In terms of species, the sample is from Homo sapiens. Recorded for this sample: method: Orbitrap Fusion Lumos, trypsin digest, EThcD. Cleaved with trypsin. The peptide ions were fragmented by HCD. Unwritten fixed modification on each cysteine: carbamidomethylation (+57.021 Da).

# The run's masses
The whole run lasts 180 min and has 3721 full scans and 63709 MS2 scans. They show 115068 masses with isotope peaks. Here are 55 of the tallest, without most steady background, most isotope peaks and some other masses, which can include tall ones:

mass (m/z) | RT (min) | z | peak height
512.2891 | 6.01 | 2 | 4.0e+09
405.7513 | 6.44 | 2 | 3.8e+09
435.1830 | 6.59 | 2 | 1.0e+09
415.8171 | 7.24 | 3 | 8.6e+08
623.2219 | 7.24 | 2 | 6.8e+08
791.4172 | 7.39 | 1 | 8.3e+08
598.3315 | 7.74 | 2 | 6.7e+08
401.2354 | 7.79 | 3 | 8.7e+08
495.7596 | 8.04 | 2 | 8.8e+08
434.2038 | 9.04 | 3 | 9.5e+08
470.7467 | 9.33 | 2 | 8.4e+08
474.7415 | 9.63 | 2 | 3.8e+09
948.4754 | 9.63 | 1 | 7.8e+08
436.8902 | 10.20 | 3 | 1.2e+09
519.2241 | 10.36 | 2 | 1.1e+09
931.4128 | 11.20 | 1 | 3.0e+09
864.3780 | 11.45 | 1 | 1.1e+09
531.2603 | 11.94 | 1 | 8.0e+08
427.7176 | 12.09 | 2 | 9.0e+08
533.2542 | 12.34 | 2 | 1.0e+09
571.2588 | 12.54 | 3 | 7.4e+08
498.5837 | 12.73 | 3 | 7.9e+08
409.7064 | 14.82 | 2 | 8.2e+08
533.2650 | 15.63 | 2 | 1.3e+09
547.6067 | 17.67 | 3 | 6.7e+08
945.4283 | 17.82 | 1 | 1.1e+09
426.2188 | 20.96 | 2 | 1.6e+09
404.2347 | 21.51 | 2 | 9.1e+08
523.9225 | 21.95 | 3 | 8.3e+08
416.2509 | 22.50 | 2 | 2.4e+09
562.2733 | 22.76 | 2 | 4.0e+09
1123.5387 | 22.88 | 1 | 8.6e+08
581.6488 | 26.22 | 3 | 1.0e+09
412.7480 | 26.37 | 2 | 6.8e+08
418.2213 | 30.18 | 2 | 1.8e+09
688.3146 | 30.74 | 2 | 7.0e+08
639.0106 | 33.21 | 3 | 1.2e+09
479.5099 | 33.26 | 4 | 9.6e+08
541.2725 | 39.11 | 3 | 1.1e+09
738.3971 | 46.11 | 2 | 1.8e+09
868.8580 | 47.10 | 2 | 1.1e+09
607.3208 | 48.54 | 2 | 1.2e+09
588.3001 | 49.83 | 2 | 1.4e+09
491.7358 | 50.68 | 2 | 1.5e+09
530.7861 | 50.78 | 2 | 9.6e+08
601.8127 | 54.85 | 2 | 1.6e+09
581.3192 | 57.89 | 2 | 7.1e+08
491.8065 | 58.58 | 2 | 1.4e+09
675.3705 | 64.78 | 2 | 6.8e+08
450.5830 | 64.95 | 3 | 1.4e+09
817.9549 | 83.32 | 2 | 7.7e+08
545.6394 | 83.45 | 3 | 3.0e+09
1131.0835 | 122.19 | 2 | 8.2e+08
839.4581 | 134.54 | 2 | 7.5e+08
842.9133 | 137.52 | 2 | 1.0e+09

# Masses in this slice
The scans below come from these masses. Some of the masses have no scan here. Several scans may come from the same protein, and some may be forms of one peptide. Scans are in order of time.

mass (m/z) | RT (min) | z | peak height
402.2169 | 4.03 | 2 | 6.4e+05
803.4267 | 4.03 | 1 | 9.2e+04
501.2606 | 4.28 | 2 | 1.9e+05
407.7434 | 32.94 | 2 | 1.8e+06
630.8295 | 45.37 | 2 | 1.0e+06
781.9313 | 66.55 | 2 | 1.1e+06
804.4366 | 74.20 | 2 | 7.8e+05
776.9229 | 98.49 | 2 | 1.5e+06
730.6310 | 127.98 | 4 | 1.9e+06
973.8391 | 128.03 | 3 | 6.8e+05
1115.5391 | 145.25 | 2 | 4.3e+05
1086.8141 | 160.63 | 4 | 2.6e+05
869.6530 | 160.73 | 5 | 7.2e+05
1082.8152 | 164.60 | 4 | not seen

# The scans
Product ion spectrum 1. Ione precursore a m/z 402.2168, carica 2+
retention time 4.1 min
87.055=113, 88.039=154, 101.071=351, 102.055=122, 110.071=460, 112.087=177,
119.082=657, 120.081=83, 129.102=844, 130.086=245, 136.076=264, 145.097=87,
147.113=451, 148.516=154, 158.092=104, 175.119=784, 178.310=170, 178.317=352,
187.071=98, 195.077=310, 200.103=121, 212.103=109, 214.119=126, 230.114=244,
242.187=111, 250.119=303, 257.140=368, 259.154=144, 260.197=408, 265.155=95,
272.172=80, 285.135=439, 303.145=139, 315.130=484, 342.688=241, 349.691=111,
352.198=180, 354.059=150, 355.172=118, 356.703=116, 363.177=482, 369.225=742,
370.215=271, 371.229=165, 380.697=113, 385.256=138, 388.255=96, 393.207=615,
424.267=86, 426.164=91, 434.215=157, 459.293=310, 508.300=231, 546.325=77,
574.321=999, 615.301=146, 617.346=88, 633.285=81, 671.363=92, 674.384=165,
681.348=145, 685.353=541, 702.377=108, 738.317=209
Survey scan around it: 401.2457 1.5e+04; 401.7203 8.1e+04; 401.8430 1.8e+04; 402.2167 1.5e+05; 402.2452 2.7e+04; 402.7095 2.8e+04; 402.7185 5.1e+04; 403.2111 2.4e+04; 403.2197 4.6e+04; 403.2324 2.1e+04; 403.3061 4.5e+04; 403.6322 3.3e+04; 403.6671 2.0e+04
Peak labels: {"147.113": "y1", "260.197": "y2", "388.255": "y3", "459.293": "y4", "574.321": "y5", "702.377": "y6", "230.114": "b2", "129.102": "y1-H2O", "130.086": "y1-NH3", "242.187": "y2-H2O", "371.229": "y3-NH3", "685.353": "y6-NH3", "342.688": "y6-H2O 2+", "212.103": "b2-H2O", "393.207": "precursor-H2O 2+", "315.130": "internal QDA", "88.039": "Imm-D", "101.071": "Imm-Q"}
Assignment: TQDAQLK (high)
Protein: Corticosteroid-binding globulin (SERPINA6, P08185)

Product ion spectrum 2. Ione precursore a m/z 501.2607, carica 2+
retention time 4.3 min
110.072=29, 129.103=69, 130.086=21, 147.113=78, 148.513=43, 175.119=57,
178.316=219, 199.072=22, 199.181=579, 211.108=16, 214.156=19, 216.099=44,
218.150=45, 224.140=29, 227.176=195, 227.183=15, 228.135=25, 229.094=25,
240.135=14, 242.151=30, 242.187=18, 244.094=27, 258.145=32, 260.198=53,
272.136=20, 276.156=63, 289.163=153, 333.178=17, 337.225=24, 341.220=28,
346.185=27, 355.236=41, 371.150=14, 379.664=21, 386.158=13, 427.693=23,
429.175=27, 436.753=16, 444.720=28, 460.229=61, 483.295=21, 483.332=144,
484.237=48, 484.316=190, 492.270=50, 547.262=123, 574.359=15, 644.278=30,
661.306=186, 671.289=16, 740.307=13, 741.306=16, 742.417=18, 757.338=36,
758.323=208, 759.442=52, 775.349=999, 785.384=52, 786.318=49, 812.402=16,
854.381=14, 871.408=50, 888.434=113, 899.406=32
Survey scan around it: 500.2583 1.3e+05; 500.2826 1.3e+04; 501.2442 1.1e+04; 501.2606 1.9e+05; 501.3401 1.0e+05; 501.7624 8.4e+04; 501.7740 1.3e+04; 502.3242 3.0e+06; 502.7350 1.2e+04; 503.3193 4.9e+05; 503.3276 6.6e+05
Peak labels: {"175.119": "y1", "289.163": "y2", "346.185": "y3", "460.229": "y4", "547.262": "y5", "661.306": "y6", "775.349": "y7", "888.434": "y8", "444.720": "y8 2+", "227.176": "b2", "341.220": "b3", "272.136": "y2-NH3", "644.278": "y6-NH3", "757.338": "y7-H2O", "758.323": "y7-NH3", "379.664": "y7-NH3 2+", "871.408": "y8-NH3", "199.181": "a2", "228.135": "internal IN", "229.094": "internal NN"}
Assignment: IINNSNGNR (high)
Protein: Ketohexokinase (KHK, P50053)

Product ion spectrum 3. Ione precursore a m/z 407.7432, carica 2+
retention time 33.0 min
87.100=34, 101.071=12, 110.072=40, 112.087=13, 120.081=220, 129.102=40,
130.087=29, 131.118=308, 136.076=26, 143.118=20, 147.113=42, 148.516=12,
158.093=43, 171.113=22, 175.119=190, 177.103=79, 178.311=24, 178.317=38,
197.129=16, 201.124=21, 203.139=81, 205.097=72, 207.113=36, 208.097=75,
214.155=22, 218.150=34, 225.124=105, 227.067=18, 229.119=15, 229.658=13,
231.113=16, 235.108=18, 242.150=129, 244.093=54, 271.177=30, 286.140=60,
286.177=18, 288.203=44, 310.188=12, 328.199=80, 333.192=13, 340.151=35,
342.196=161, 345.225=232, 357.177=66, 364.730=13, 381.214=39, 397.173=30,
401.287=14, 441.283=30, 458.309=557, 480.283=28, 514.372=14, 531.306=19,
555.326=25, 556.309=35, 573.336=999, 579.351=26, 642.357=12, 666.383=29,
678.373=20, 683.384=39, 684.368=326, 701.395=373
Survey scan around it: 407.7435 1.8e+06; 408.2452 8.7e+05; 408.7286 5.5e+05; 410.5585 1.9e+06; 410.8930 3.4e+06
Peak labels: {"175.119": "y1", "288.203": "y2", "345.225": "y3", "458.309": "y4", "229.658": "y4 2+", "573.336": "y5", "701.395": "y6", "242.150": "b2", "357.177": "b3", "158.093": "y1-NH3", "271.177": "y2-NH3", "328.199": "y3-NH3", "441.283": "y4-NH3", "555.326": "y5-H2O", "556.309": "y5-NH3", "683.384": "y6-H2O", "684.368": "y6-NH3", "342.196": "y6-H2O 2+", "225.124": "b2-NH3", "340.151": "b3-NH3", "214.155": "a2", "143.118": "internal LG-CO", "171.113": "internal LG", "201.124": "internal DL-CO", "229.119": "internal DL", "244.093": "internal QD", "286.140": "internal DLG", "101.071": "Imm-Q", "112.087": "Imm-R-NH3"}
Assignment: LQDLGLR (high)
Protein: Putative hydrolase DDAH2 (DDAH2, O95865)

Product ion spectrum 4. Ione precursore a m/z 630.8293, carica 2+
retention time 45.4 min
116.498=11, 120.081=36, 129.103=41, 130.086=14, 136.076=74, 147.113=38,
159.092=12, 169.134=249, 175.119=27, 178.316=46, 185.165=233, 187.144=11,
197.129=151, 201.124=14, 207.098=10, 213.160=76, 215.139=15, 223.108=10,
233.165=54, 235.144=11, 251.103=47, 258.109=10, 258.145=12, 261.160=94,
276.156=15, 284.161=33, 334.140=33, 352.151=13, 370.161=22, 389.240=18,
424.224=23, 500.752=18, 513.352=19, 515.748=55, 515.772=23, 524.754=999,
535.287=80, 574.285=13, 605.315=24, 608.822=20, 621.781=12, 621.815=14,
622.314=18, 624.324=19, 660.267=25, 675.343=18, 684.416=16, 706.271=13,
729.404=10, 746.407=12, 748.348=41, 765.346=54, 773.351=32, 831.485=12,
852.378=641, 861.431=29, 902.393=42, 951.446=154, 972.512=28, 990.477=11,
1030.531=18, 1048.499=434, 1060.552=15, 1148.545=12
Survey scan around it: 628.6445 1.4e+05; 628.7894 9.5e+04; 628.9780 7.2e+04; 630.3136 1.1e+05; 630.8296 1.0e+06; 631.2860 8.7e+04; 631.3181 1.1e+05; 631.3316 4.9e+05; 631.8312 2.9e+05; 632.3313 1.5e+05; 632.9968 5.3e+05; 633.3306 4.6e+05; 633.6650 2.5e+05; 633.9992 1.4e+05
Peak labels: {"147.113": "y1", "276.156": "y2", "389.240": "y3", "605.315": "y5", "765.346": "y6", "852.378": "y7", "951.446": "y8", "1048.499": "y9", "524.754": "y9 2+", "574.285": "y10 2+", "213.160": "b2", "129.103": "y1-H2O", "130.086": "y1-NH3", "258.145": "y2-H2O", "515.748": "y9-H2O 2+", "185.165": "a2", "622.314": "precursor-NH3 2+", "169.134": "internal VP-CO", "197.129": "internal VP", "284.161": "internal PVS", "660.267": "internal PVSCSE"}
Assignment: LVPVSCSELEK (high)
Protein: Putative hydrolase DDAH2 (DDAH2, O95865)

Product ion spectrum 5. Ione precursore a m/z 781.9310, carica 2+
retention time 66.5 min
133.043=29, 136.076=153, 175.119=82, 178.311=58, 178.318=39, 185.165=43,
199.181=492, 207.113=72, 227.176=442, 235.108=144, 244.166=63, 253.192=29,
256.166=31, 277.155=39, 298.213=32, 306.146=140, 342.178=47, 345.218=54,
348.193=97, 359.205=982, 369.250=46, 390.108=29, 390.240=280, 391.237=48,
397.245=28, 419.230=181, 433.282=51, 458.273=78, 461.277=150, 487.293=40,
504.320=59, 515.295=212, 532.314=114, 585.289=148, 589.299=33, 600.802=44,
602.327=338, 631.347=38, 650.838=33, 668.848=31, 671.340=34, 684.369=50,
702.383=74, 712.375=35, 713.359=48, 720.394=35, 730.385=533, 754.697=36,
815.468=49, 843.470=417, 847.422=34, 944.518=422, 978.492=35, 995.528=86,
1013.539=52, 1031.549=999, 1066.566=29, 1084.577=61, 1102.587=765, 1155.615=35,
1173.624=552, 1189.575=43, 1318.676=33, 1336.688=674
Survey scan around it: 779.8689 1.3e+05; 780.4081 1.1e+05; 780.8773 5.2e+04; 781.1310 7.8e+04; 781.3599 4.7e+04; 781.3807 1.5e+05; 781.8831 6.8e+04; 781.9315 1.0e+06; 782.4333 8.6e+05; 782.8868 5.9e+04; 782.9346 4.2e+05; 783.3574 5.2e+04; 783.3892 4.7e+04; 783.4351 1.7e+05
Peak labels: {"175.119": "y1", "359.205": "y3", "458.273": "y4", "515.295": "y5", "602.327": "y6", "730.385": "y7", "843.470": "y8", "944.518": "y9", "1031.549": "y10", "1102.587": "y11", "1173.624": "y12", "1336.688": "y13", "668.848": "y13 2+", "227.176": "b2", "390.240": "b3", "461.277": "b4", "532.314": "b5", "720.394": "b7", "342.178": "y3-NH3", "712.375": "y7-H2O", "713.359": "y7-NH3", "1013.539": "y10-H2O", "1084.577": "y11-H2O", "1155.615": "y12-H2O", "1318.676": "y13-H2O", "702.383": "b7-H2O", "815.468": "b8-H2O", "199.181": "a2", "433.282": "a4", "504.320": "a5", "207.113": "internal YA-CO", "235.108": "internal YA", "277.155": "internal IY", "306.146": "internal YAA", "348.193": "internal IYA", "419.230": "internal IYAA", "136.076": "Imm-Y"}
Assignment: LIYAASTLQSGVPSR (high)
Protein: Immunoglobulin kappa variable 1-27 (IGKV1-27, A0A075B6S5) (or a close relative)

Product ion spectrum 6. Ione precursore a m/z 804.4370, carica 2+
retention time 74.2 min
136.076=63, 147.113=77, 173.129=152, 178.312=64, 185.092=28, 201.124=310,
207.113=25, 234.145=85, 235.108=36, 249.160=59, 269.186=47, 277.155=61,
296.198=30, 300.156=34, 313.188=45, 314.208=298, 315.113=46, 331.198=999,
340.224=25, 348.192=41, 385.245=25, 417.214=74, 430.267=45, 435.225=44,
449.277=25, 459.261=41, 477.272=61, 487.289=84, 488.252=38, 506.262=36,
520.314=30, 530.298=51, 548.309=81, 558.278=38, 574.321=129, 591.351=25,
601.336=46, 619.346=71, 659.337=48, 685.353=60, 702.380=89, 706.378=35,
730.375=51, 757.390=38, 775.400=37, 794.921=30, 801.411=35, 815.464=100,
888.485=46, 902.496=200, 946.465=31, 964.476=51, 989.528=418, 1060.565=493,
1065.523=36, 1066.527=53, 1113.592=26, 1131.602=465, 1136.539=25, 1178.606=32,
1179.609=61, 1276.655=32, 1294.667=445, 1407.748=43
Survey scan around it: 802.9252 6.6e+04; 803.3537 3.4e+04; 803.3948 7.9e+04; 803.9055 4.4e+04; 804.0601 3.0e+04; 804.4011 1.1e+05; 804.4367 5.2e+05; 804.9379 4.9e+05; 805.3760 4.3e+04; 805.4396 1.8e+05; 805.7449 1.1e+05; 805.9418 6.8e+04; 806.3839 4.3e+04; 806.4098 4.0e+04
Peak labels: {"147.113": "y1", "234.145": "y2", "331.198": "y3", "430.267": "y4", "487.289": "y5", "574.321": "y6", "702.380": "y7", "815.464": "y8", "902.496": "y9", "989.528": "y10", "1060.565": "y11", "1131.602": "y12", "1294.667": "y13", "1407.748": "y14", "201.124": "b2", "314.208": "b3", "477.272": "b4", "548.309": "b5", "619.346": "b6", "706.378": "b7", "1178.606": "b12", "313.188": "y3-H2O", "685.353": "y7-NH3", "1113.592": "y12-H2O", "1276.655": "y13-H2O", "296.198": "b3-H2O", "459.261": "b4-H2O", "530.298": "b5-H2O", "601.336": "b6-H2O", "775.400": "b8-H2O", "888.485": "b9-H2O", "173.129": "a2", "449.277": "a4", "520.314": "a5", "591.351": "a6", "185.092": "internal PS", "207.113": "internal YA-CO", "235.108": "internal YA", "249.160": "internal IY-CO", "277.155": "internal IY", "348.192": "internal IYA", "136.076": "Imm-Y"}
Assignment: SLIYAASSLQSGVPSK (high)
Protein: Immunoglobulin kappa variable 1-16 (IGKV1-16, P04430)

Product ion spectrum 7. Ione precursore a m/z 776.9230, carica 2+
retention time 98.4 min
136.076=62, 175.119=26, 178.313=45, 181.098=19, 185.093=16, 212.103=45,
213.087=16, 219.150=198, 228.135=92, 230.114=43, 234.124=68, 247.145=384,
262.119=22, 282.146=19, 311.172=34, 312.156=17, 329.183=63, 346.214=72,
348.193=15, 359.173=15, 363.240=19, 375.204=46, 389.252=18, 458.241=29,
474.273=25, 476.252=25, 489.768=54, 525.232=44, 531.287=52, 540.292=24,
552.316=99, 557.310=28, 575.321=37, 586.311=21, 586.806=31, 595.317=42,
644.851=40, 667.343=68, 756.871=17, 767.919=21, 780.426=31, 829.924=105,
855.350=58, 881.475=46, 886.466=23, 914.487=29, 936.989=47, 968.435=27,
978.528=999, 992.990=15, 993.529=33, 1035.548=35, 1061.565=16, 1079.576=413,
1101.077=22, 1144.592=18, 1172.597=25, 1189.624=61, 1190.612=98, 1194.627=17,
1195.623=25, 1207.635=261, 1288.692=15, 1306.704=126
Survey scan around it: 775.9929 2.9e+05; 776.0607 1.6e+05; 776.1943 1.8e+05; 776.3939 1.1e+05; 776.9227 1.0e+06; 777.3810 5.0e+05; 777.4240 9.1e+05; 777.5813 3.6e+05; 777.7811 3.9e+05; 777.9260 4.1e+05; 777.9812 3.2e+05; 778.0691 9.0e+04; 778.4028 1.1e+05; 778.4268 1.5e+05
Peak labels: {"175.119": "y1", "389.252": "y3", "552.316": "y4", "667.343": "y5", "780.426": "y6", "881.475": "y7", "978.528": "y8", "489.768": "y8 2+", "1079.576": "y9", "540.292": "y9 2+", "1207.635": "y10", "1306.704": "y11", "247.145": "b2", "346.214": "b3", "474.273": "b4", "575.321": "b5", "1061.565": "y9-H2O", "531.287": "y9-H2O 2+", "1189.624": "y10-H2O", "1190.612": "y10-NH3", "595.317": "y10-H2O 2+", "1288.692": "y11-H2O", "644.851": "y11-H2O 2+", "557.310": "b5-H2O", "219.150": "a2", "767.919": "precursor-H2O 2+", "212.103": "internal QT-H2O", "228.135": "internal VQ", "230.114": "internal QT", "311.172": "internal VQT-H2O", "329.183": "internal VQT", "375.204": "internal FVQ", "476.252": "internal FVQT", "136.076": "Imm-Y"}
Assignment: VFVQTPTIN(+0.98)YTLR (high)
Protein: Lysosomal phospholipase A and acyltransferase (PLA2G15, Q8NCC3)

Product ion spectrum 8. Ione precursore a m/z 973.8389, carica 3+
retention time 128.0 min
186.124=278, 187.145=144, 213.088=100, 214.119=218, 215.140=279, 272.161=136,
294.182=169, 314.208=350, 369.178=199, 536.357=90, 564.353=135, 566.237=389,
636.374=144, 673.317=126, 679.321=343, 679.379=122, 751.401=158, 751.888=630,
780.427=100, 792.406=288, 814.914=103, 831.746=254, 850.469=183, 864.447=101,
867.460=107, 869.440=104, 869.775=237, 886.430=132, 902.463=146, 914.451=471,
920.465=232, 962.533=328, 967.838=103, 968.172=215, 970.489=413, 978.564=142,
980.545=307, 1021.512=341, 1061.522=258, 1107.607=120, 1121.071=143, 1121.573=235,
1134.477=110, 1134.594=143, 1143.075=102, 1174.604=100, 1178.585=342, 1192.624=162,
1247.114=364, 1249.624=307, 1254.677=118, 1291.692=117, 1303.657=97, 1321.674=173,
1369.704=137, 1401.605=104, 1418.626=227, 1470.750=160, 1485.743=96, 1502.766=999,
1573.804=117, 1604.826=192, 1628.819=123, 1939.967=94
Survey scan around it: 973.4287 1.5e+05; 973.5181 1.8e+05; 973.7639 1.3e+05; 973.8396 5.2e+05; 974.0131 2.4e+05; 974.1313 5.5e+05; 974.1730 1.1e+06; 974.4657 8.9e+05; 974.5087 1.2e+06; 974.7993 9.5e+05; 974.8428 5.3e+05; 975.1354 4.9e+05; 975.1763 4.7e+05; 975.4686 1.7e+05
Peak labels: {"294.182": "y2", "636.374": "y5", "751.401": "y6", "850.469": "y7", "978.564": "y8", "1107.607": "y9", "1254.677": "y10", "1369.704": "y11", "1470.750": "y12", "1628.819": "y14", "814.914": "y14 2+", "864.447": "y15 2+", "1939.967": "y17", "970.489": "y17 2+", "1121.071": "y20 2+", "1178.585": "y21 2+", "1247.114": "y22 2+", "1303.657": "y23 2+", "869.440": "y23 3+", "902.463": "y24 3+", "215.140": "b2", "314.208": "b3", "564.353": "b5", "679.379": "b6", "780.427": "b7", "867.460": "b8", "980.545": "b9", "1192.624": "b11", "1291.692": "b12", "962.533": "b9-H2O", "1174.604": "b11-H2O", "187.145": "a2", "536.357": "a5", "967.838": "precursor-H2O 3+", "968.172": "precursor-NH3 3+", "213.088": "internal PD", "869.775": "y23 3+ isotope", "1121.573": "y20 2+ isotope"}
Assignment: TIVLHDTSLPDVSATDFEKVDLTQFK (high)
Protein: Ketohexokinase (KHK, P50053)

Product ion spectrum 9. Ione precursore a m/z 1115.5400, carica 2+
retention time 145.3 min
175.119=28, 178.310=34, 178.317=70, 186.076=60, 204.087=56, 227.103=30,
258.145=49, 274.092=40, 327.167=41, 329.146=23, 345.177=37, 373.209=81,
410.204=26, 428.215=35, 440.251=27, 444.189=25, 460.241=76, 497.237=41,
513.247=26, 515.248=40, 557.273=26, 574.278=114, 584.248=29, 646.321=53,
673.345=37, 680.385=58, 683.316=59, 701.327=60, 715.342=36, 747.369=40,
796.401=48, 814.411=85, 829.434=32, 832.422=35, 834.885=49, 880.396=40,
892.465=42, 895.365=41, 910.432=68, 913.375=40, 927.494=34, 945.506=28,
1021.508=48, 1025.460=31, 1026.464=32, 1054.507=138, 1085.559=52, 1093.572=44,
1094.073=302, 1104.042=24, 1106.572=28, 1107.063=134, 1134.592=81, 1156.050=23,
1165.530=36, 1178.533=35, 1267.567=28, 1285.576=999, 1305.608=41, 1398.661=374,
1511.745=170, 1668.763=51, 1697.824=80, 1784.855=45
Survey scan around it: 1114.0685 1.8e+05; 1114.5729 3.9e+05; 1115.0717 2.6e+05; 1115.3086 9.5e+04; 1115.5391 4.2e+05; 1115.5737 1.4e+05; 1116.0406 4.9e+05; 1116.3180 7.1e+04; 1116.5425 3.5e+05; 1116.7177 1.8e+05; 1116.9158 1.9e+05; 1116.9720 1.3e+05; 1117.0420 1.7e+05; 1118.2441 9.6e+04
Peak labels: {"373.209": "y3", "460.241": "y4", "646.321": "y5", "747.369": "y6", "910.432": "y7", "1025.460": "y8", "1285.576": "y10", "1398.661": "y11", "1511.745": "y12", "1697.824": "y13", "1784.855": "y14", "258.145": "b3", "345.177": "b4", "832.422": "b8", "945.506": "b9", "1267.567": "y10-H2O", "327.167": "b4-H2O", "428.215": "b5-H2O", "515.248": "b6-H2O", "701.327": "b7-H2O", "814.411": "b8-H2O", "927.494": "b9-H2O", "227.103": "internal PE", "1026.464": "y8 isotope"}
Assignment: SAVSTSWLLPYN(+0.98)YTWSPEK (high)
Protein: Lysosomal phospholipase A and acyltransferase (PLA2G15, Q8NCC3)

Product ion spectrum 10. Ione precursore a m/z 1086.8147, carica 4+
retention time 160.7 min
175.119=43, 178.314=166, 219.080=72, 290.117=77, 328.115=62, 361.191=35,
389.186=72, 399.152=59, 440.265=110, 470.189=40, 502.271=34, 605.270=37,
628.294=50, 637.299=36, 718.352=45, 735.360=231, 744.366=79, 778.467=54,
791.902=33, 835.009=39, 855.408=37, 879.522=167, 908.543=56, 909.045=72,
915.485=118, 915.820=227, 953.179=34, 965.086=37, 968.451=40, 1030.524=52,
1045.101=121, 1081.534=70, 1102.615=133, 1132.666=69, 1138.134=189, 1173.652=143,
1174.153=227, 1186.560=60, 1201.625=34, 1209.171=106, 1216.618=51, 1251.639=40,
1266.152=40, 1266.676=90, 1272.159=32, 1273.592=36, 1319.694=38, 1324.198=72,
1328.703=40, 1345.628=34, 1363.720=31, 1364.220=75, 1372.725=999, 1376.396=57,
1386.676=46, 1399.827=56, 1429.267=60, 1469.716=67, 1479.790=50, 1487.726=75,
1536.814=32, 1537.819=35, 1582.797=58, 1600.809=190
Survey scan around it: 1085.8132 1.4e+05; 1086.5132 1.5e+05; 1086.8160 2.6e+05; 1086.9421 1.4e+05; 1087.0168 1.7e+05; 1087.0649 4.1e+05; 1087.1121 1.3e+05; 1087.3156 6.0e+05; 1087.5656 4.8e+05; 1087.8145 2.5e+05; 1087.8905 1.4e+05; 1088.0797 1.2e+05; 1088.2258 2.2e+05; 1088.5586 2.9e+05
Peak labels: {"175.119": "y1", "879.522": "y7", "440.265": "y7 2+", "1132.666": "y10", "1399.827": "y13", "778.467": "y14 2+", "835.009": "y15 2+", "908.543": "y16 2+", "965.086": "y17 2+", "1045.101": "y18 2+", "1102.615": "y19 2+", "1138.134": "y20 2+", "1173.652": "y21 2+", "1209.171": "y22 2+", "1266.676": "y23 2+", "1324.198": "y24 2+", "1372.725": "y25 2+", "915.485": "y25 3+", "1429.267": "y26 2+", "953.179": "y26 3+", "1479.790": "y27 2+", "219.080": "b2", "290.117": "b3", "389.186": "b4", "502.271": "b5", "718.352": "b7", "855.408": "b8", "1186.560": "b11", "1273.592": "b12", "637.299": "b12 2+", "1386.676": "b13", "1487.726": "b14", "744.366": "b14 2+", "1600.809": "b15", "1363.720": "y25-H2O 2+", "1364.220": "y25-NH3 2+", "628.294": "b12-H2O 2+", "1469.716": "b14-H2O", "735.360": "b14-H2O 2+", "1536.814": "b15-CH4SO", "1582.797": "b15-H2O", "791.902": "b15-H2O 2+", "361.191": "a4", "328.115": "internal PDD", "399.152": "internal PDDA", "470.189": "internal PDDAA", "909.045": "y16 2+ isotope", "915.820": "y25 3+ isotope", "1174.153": "y21 2+ isotope", "1537.819": "b15-CH4SO isotope"}
Assignment: AM(+15.99)AVLTDHPYASLTLPDDAAADCLFLRPGLPGVPPFLLHR (high)
Protein: Putative hydrolase DDAH2 (DDAH2, O95865)

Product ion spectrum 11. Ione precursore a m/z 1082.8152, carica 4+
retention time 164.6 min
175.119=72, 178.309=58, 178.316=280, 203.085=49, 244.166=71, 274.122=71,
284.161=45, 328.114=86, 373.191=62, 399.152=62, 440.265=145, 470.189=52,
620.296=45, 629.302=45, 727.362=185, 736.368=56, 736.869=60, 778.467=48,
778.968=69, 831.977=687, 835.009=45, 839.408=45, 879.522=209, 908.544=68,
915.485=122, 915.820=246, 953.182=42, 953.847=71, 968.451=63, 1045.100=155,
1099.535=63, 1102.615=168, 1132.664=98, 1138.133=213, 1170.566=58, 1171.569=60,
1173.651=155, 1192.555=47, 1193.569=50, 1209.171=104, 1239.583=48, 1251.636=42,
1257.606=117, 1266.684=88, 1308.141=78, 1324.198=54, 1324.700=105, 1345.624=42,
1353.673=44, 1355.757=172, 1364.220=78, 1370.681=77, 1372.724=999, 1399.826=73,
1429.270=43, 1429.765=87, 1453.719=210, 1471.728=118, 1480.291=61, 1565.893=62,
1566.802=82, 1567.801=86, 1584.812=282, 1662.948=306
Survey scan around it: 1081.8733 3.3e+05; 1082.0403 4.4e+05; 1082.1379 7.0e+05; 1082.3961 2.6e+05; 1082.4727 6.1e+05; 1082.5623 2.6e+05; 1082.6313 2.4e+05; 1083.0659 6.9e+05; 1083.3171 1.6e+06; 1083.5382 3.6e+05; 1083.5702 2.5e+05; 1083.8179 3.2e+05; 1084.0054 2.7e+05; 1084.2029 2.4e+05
Relative to scan 10, this peptide measures about 16.00 Da lighter. Recurring here: scan 10's y21 2+, y22 2+, y23 2+, y24 2+, y25 2+, y25 3+, y26 2+ and y26 3+. Shifted by that mass: scan 10's b2 to 203.085, b3 to 274.122, b4 to 373.191, b8 to 839.408, b11 to 1170.566.
Peak labels: {"175.119": "y1", "879.522": "y7", "440.265": "y7 2+", "1132.664": "y10", "1399.826": "y13", "778.467": "y14 2+", "835.009": "y15 2+", "908.544": "y16 2+", "1045.100": "y18 2+", "1102.615": "y19 2+", "1138.133": "y20 2+", "1173.651": "y21 2+", "1209.171": "y22 2+", "1266.684": "y23 2+", "1324.198": "y24 2+", "1372.724": "y25 2+", "915.485": "y25 3+", "1429.270": "y26 2+", "953.182": "y26 3+", "203.085": "b2", "274.122": "b3", "373.191": "b4", "839.408": "b8", "1099.535": "b10", "1170.566": "b11", "1257.606": "b12", "629.302": "b12 2+", "1370.681": "b13", "1471.728": "b14", "736.368": "b14 2+", "1584.812": "b15", "1364.220": "y25-NH3 2+", "1239.583": "b12-H2O", "620.296": "b12-H2O 2+", "1453.719": "b14-H2O", "727.362": "b14-H2O 2+", "1566.802": "b15-H2O", "328.114": "internal PDD", "399.152": "internal PDDA", "470.189": "internal PDDAA", "736.869": "b14 2+ isotope", "778.968": "y14 2+ isotope", "915.820": "y25 3+ isotope", "1171.569": "b11 isotope", "1324.700": "y24 2+ isotope", "1429.765": "y26 2+ isotope", "1567.801": "b15-H2O isotope"}
Assignment: AMAVLTDHPYASLTLPDDAAADCLFLRPGLPGVPPFLLHR (high)
Protein: Putative hydrolase DDAH2 (DDAH2, O95865)

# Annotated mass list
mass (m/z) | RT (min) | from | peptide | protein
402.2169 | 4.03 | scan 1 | TQDAQLK | SERPINA6
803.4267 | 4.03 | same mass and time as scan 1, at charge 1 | TQDAQLK | SERPINA6
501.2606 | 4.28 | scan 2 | IINNSNGNR | KHK
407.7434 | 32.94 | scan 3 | LQDLGLR | DDAH2
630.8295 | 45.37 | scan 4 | LVPVSCSELEK | DDAH2
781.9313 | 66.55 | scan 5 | LIYAASTLQSGVPSR | IGKV1-27 (or a close relative)
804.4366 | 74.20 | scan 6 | SLIYAASSLQSGVPSK | IGKV1-16
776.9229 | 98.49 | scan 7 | VFVQTPTIN(+0.98)YTLR | PLA2G15
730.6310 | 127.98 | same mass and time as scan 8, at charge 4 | TIVLHDTSLPDVSATDFEKVDLTQFK | KHK
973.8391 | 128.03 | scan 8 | TIVLHDTSLPDVSATDFEKVDLTQFK | KHK
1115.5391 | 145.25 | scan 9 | SAVSTSWLLPYN(+0.98)YTWSPEK | PLA2G15
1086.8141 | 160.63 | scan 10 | AM(+15.99)AVLTDHPYASLTLPDDAAADCLFLRPGLPGVPPFLLHR | DDAH2
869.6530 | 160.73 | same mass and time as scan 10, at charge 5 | AM(+15.99)AVLTDHPYASLTLPDDAAADCLFLRPGLPGVPPFLLHR | DDAH2
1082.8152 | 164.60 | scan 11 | AMAVLTDHPYASLTLPDDAAADCLFLRPGLPGVPPFLLHR | DDAH2

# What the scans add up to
- Scans 2 and 8: 2 peptides of Ketohexokinase (KHK, P50053). These scans cover residues 100-134 of its 298 residues.
- Scans 3, 4, 10 and 11: 3 peptides of Putative hydrolase DDAH2 (DDAH2, O95865). These scans cover residues 107-113, 198-237 and 257-267 of its 285 residues.
- Scans 7 and 9: 2 peptides of Lysosomal phospholipase A and acyltransferase (PLA2G15, Q8NCC3). These scans cover residues 262-293 of its 412 residues.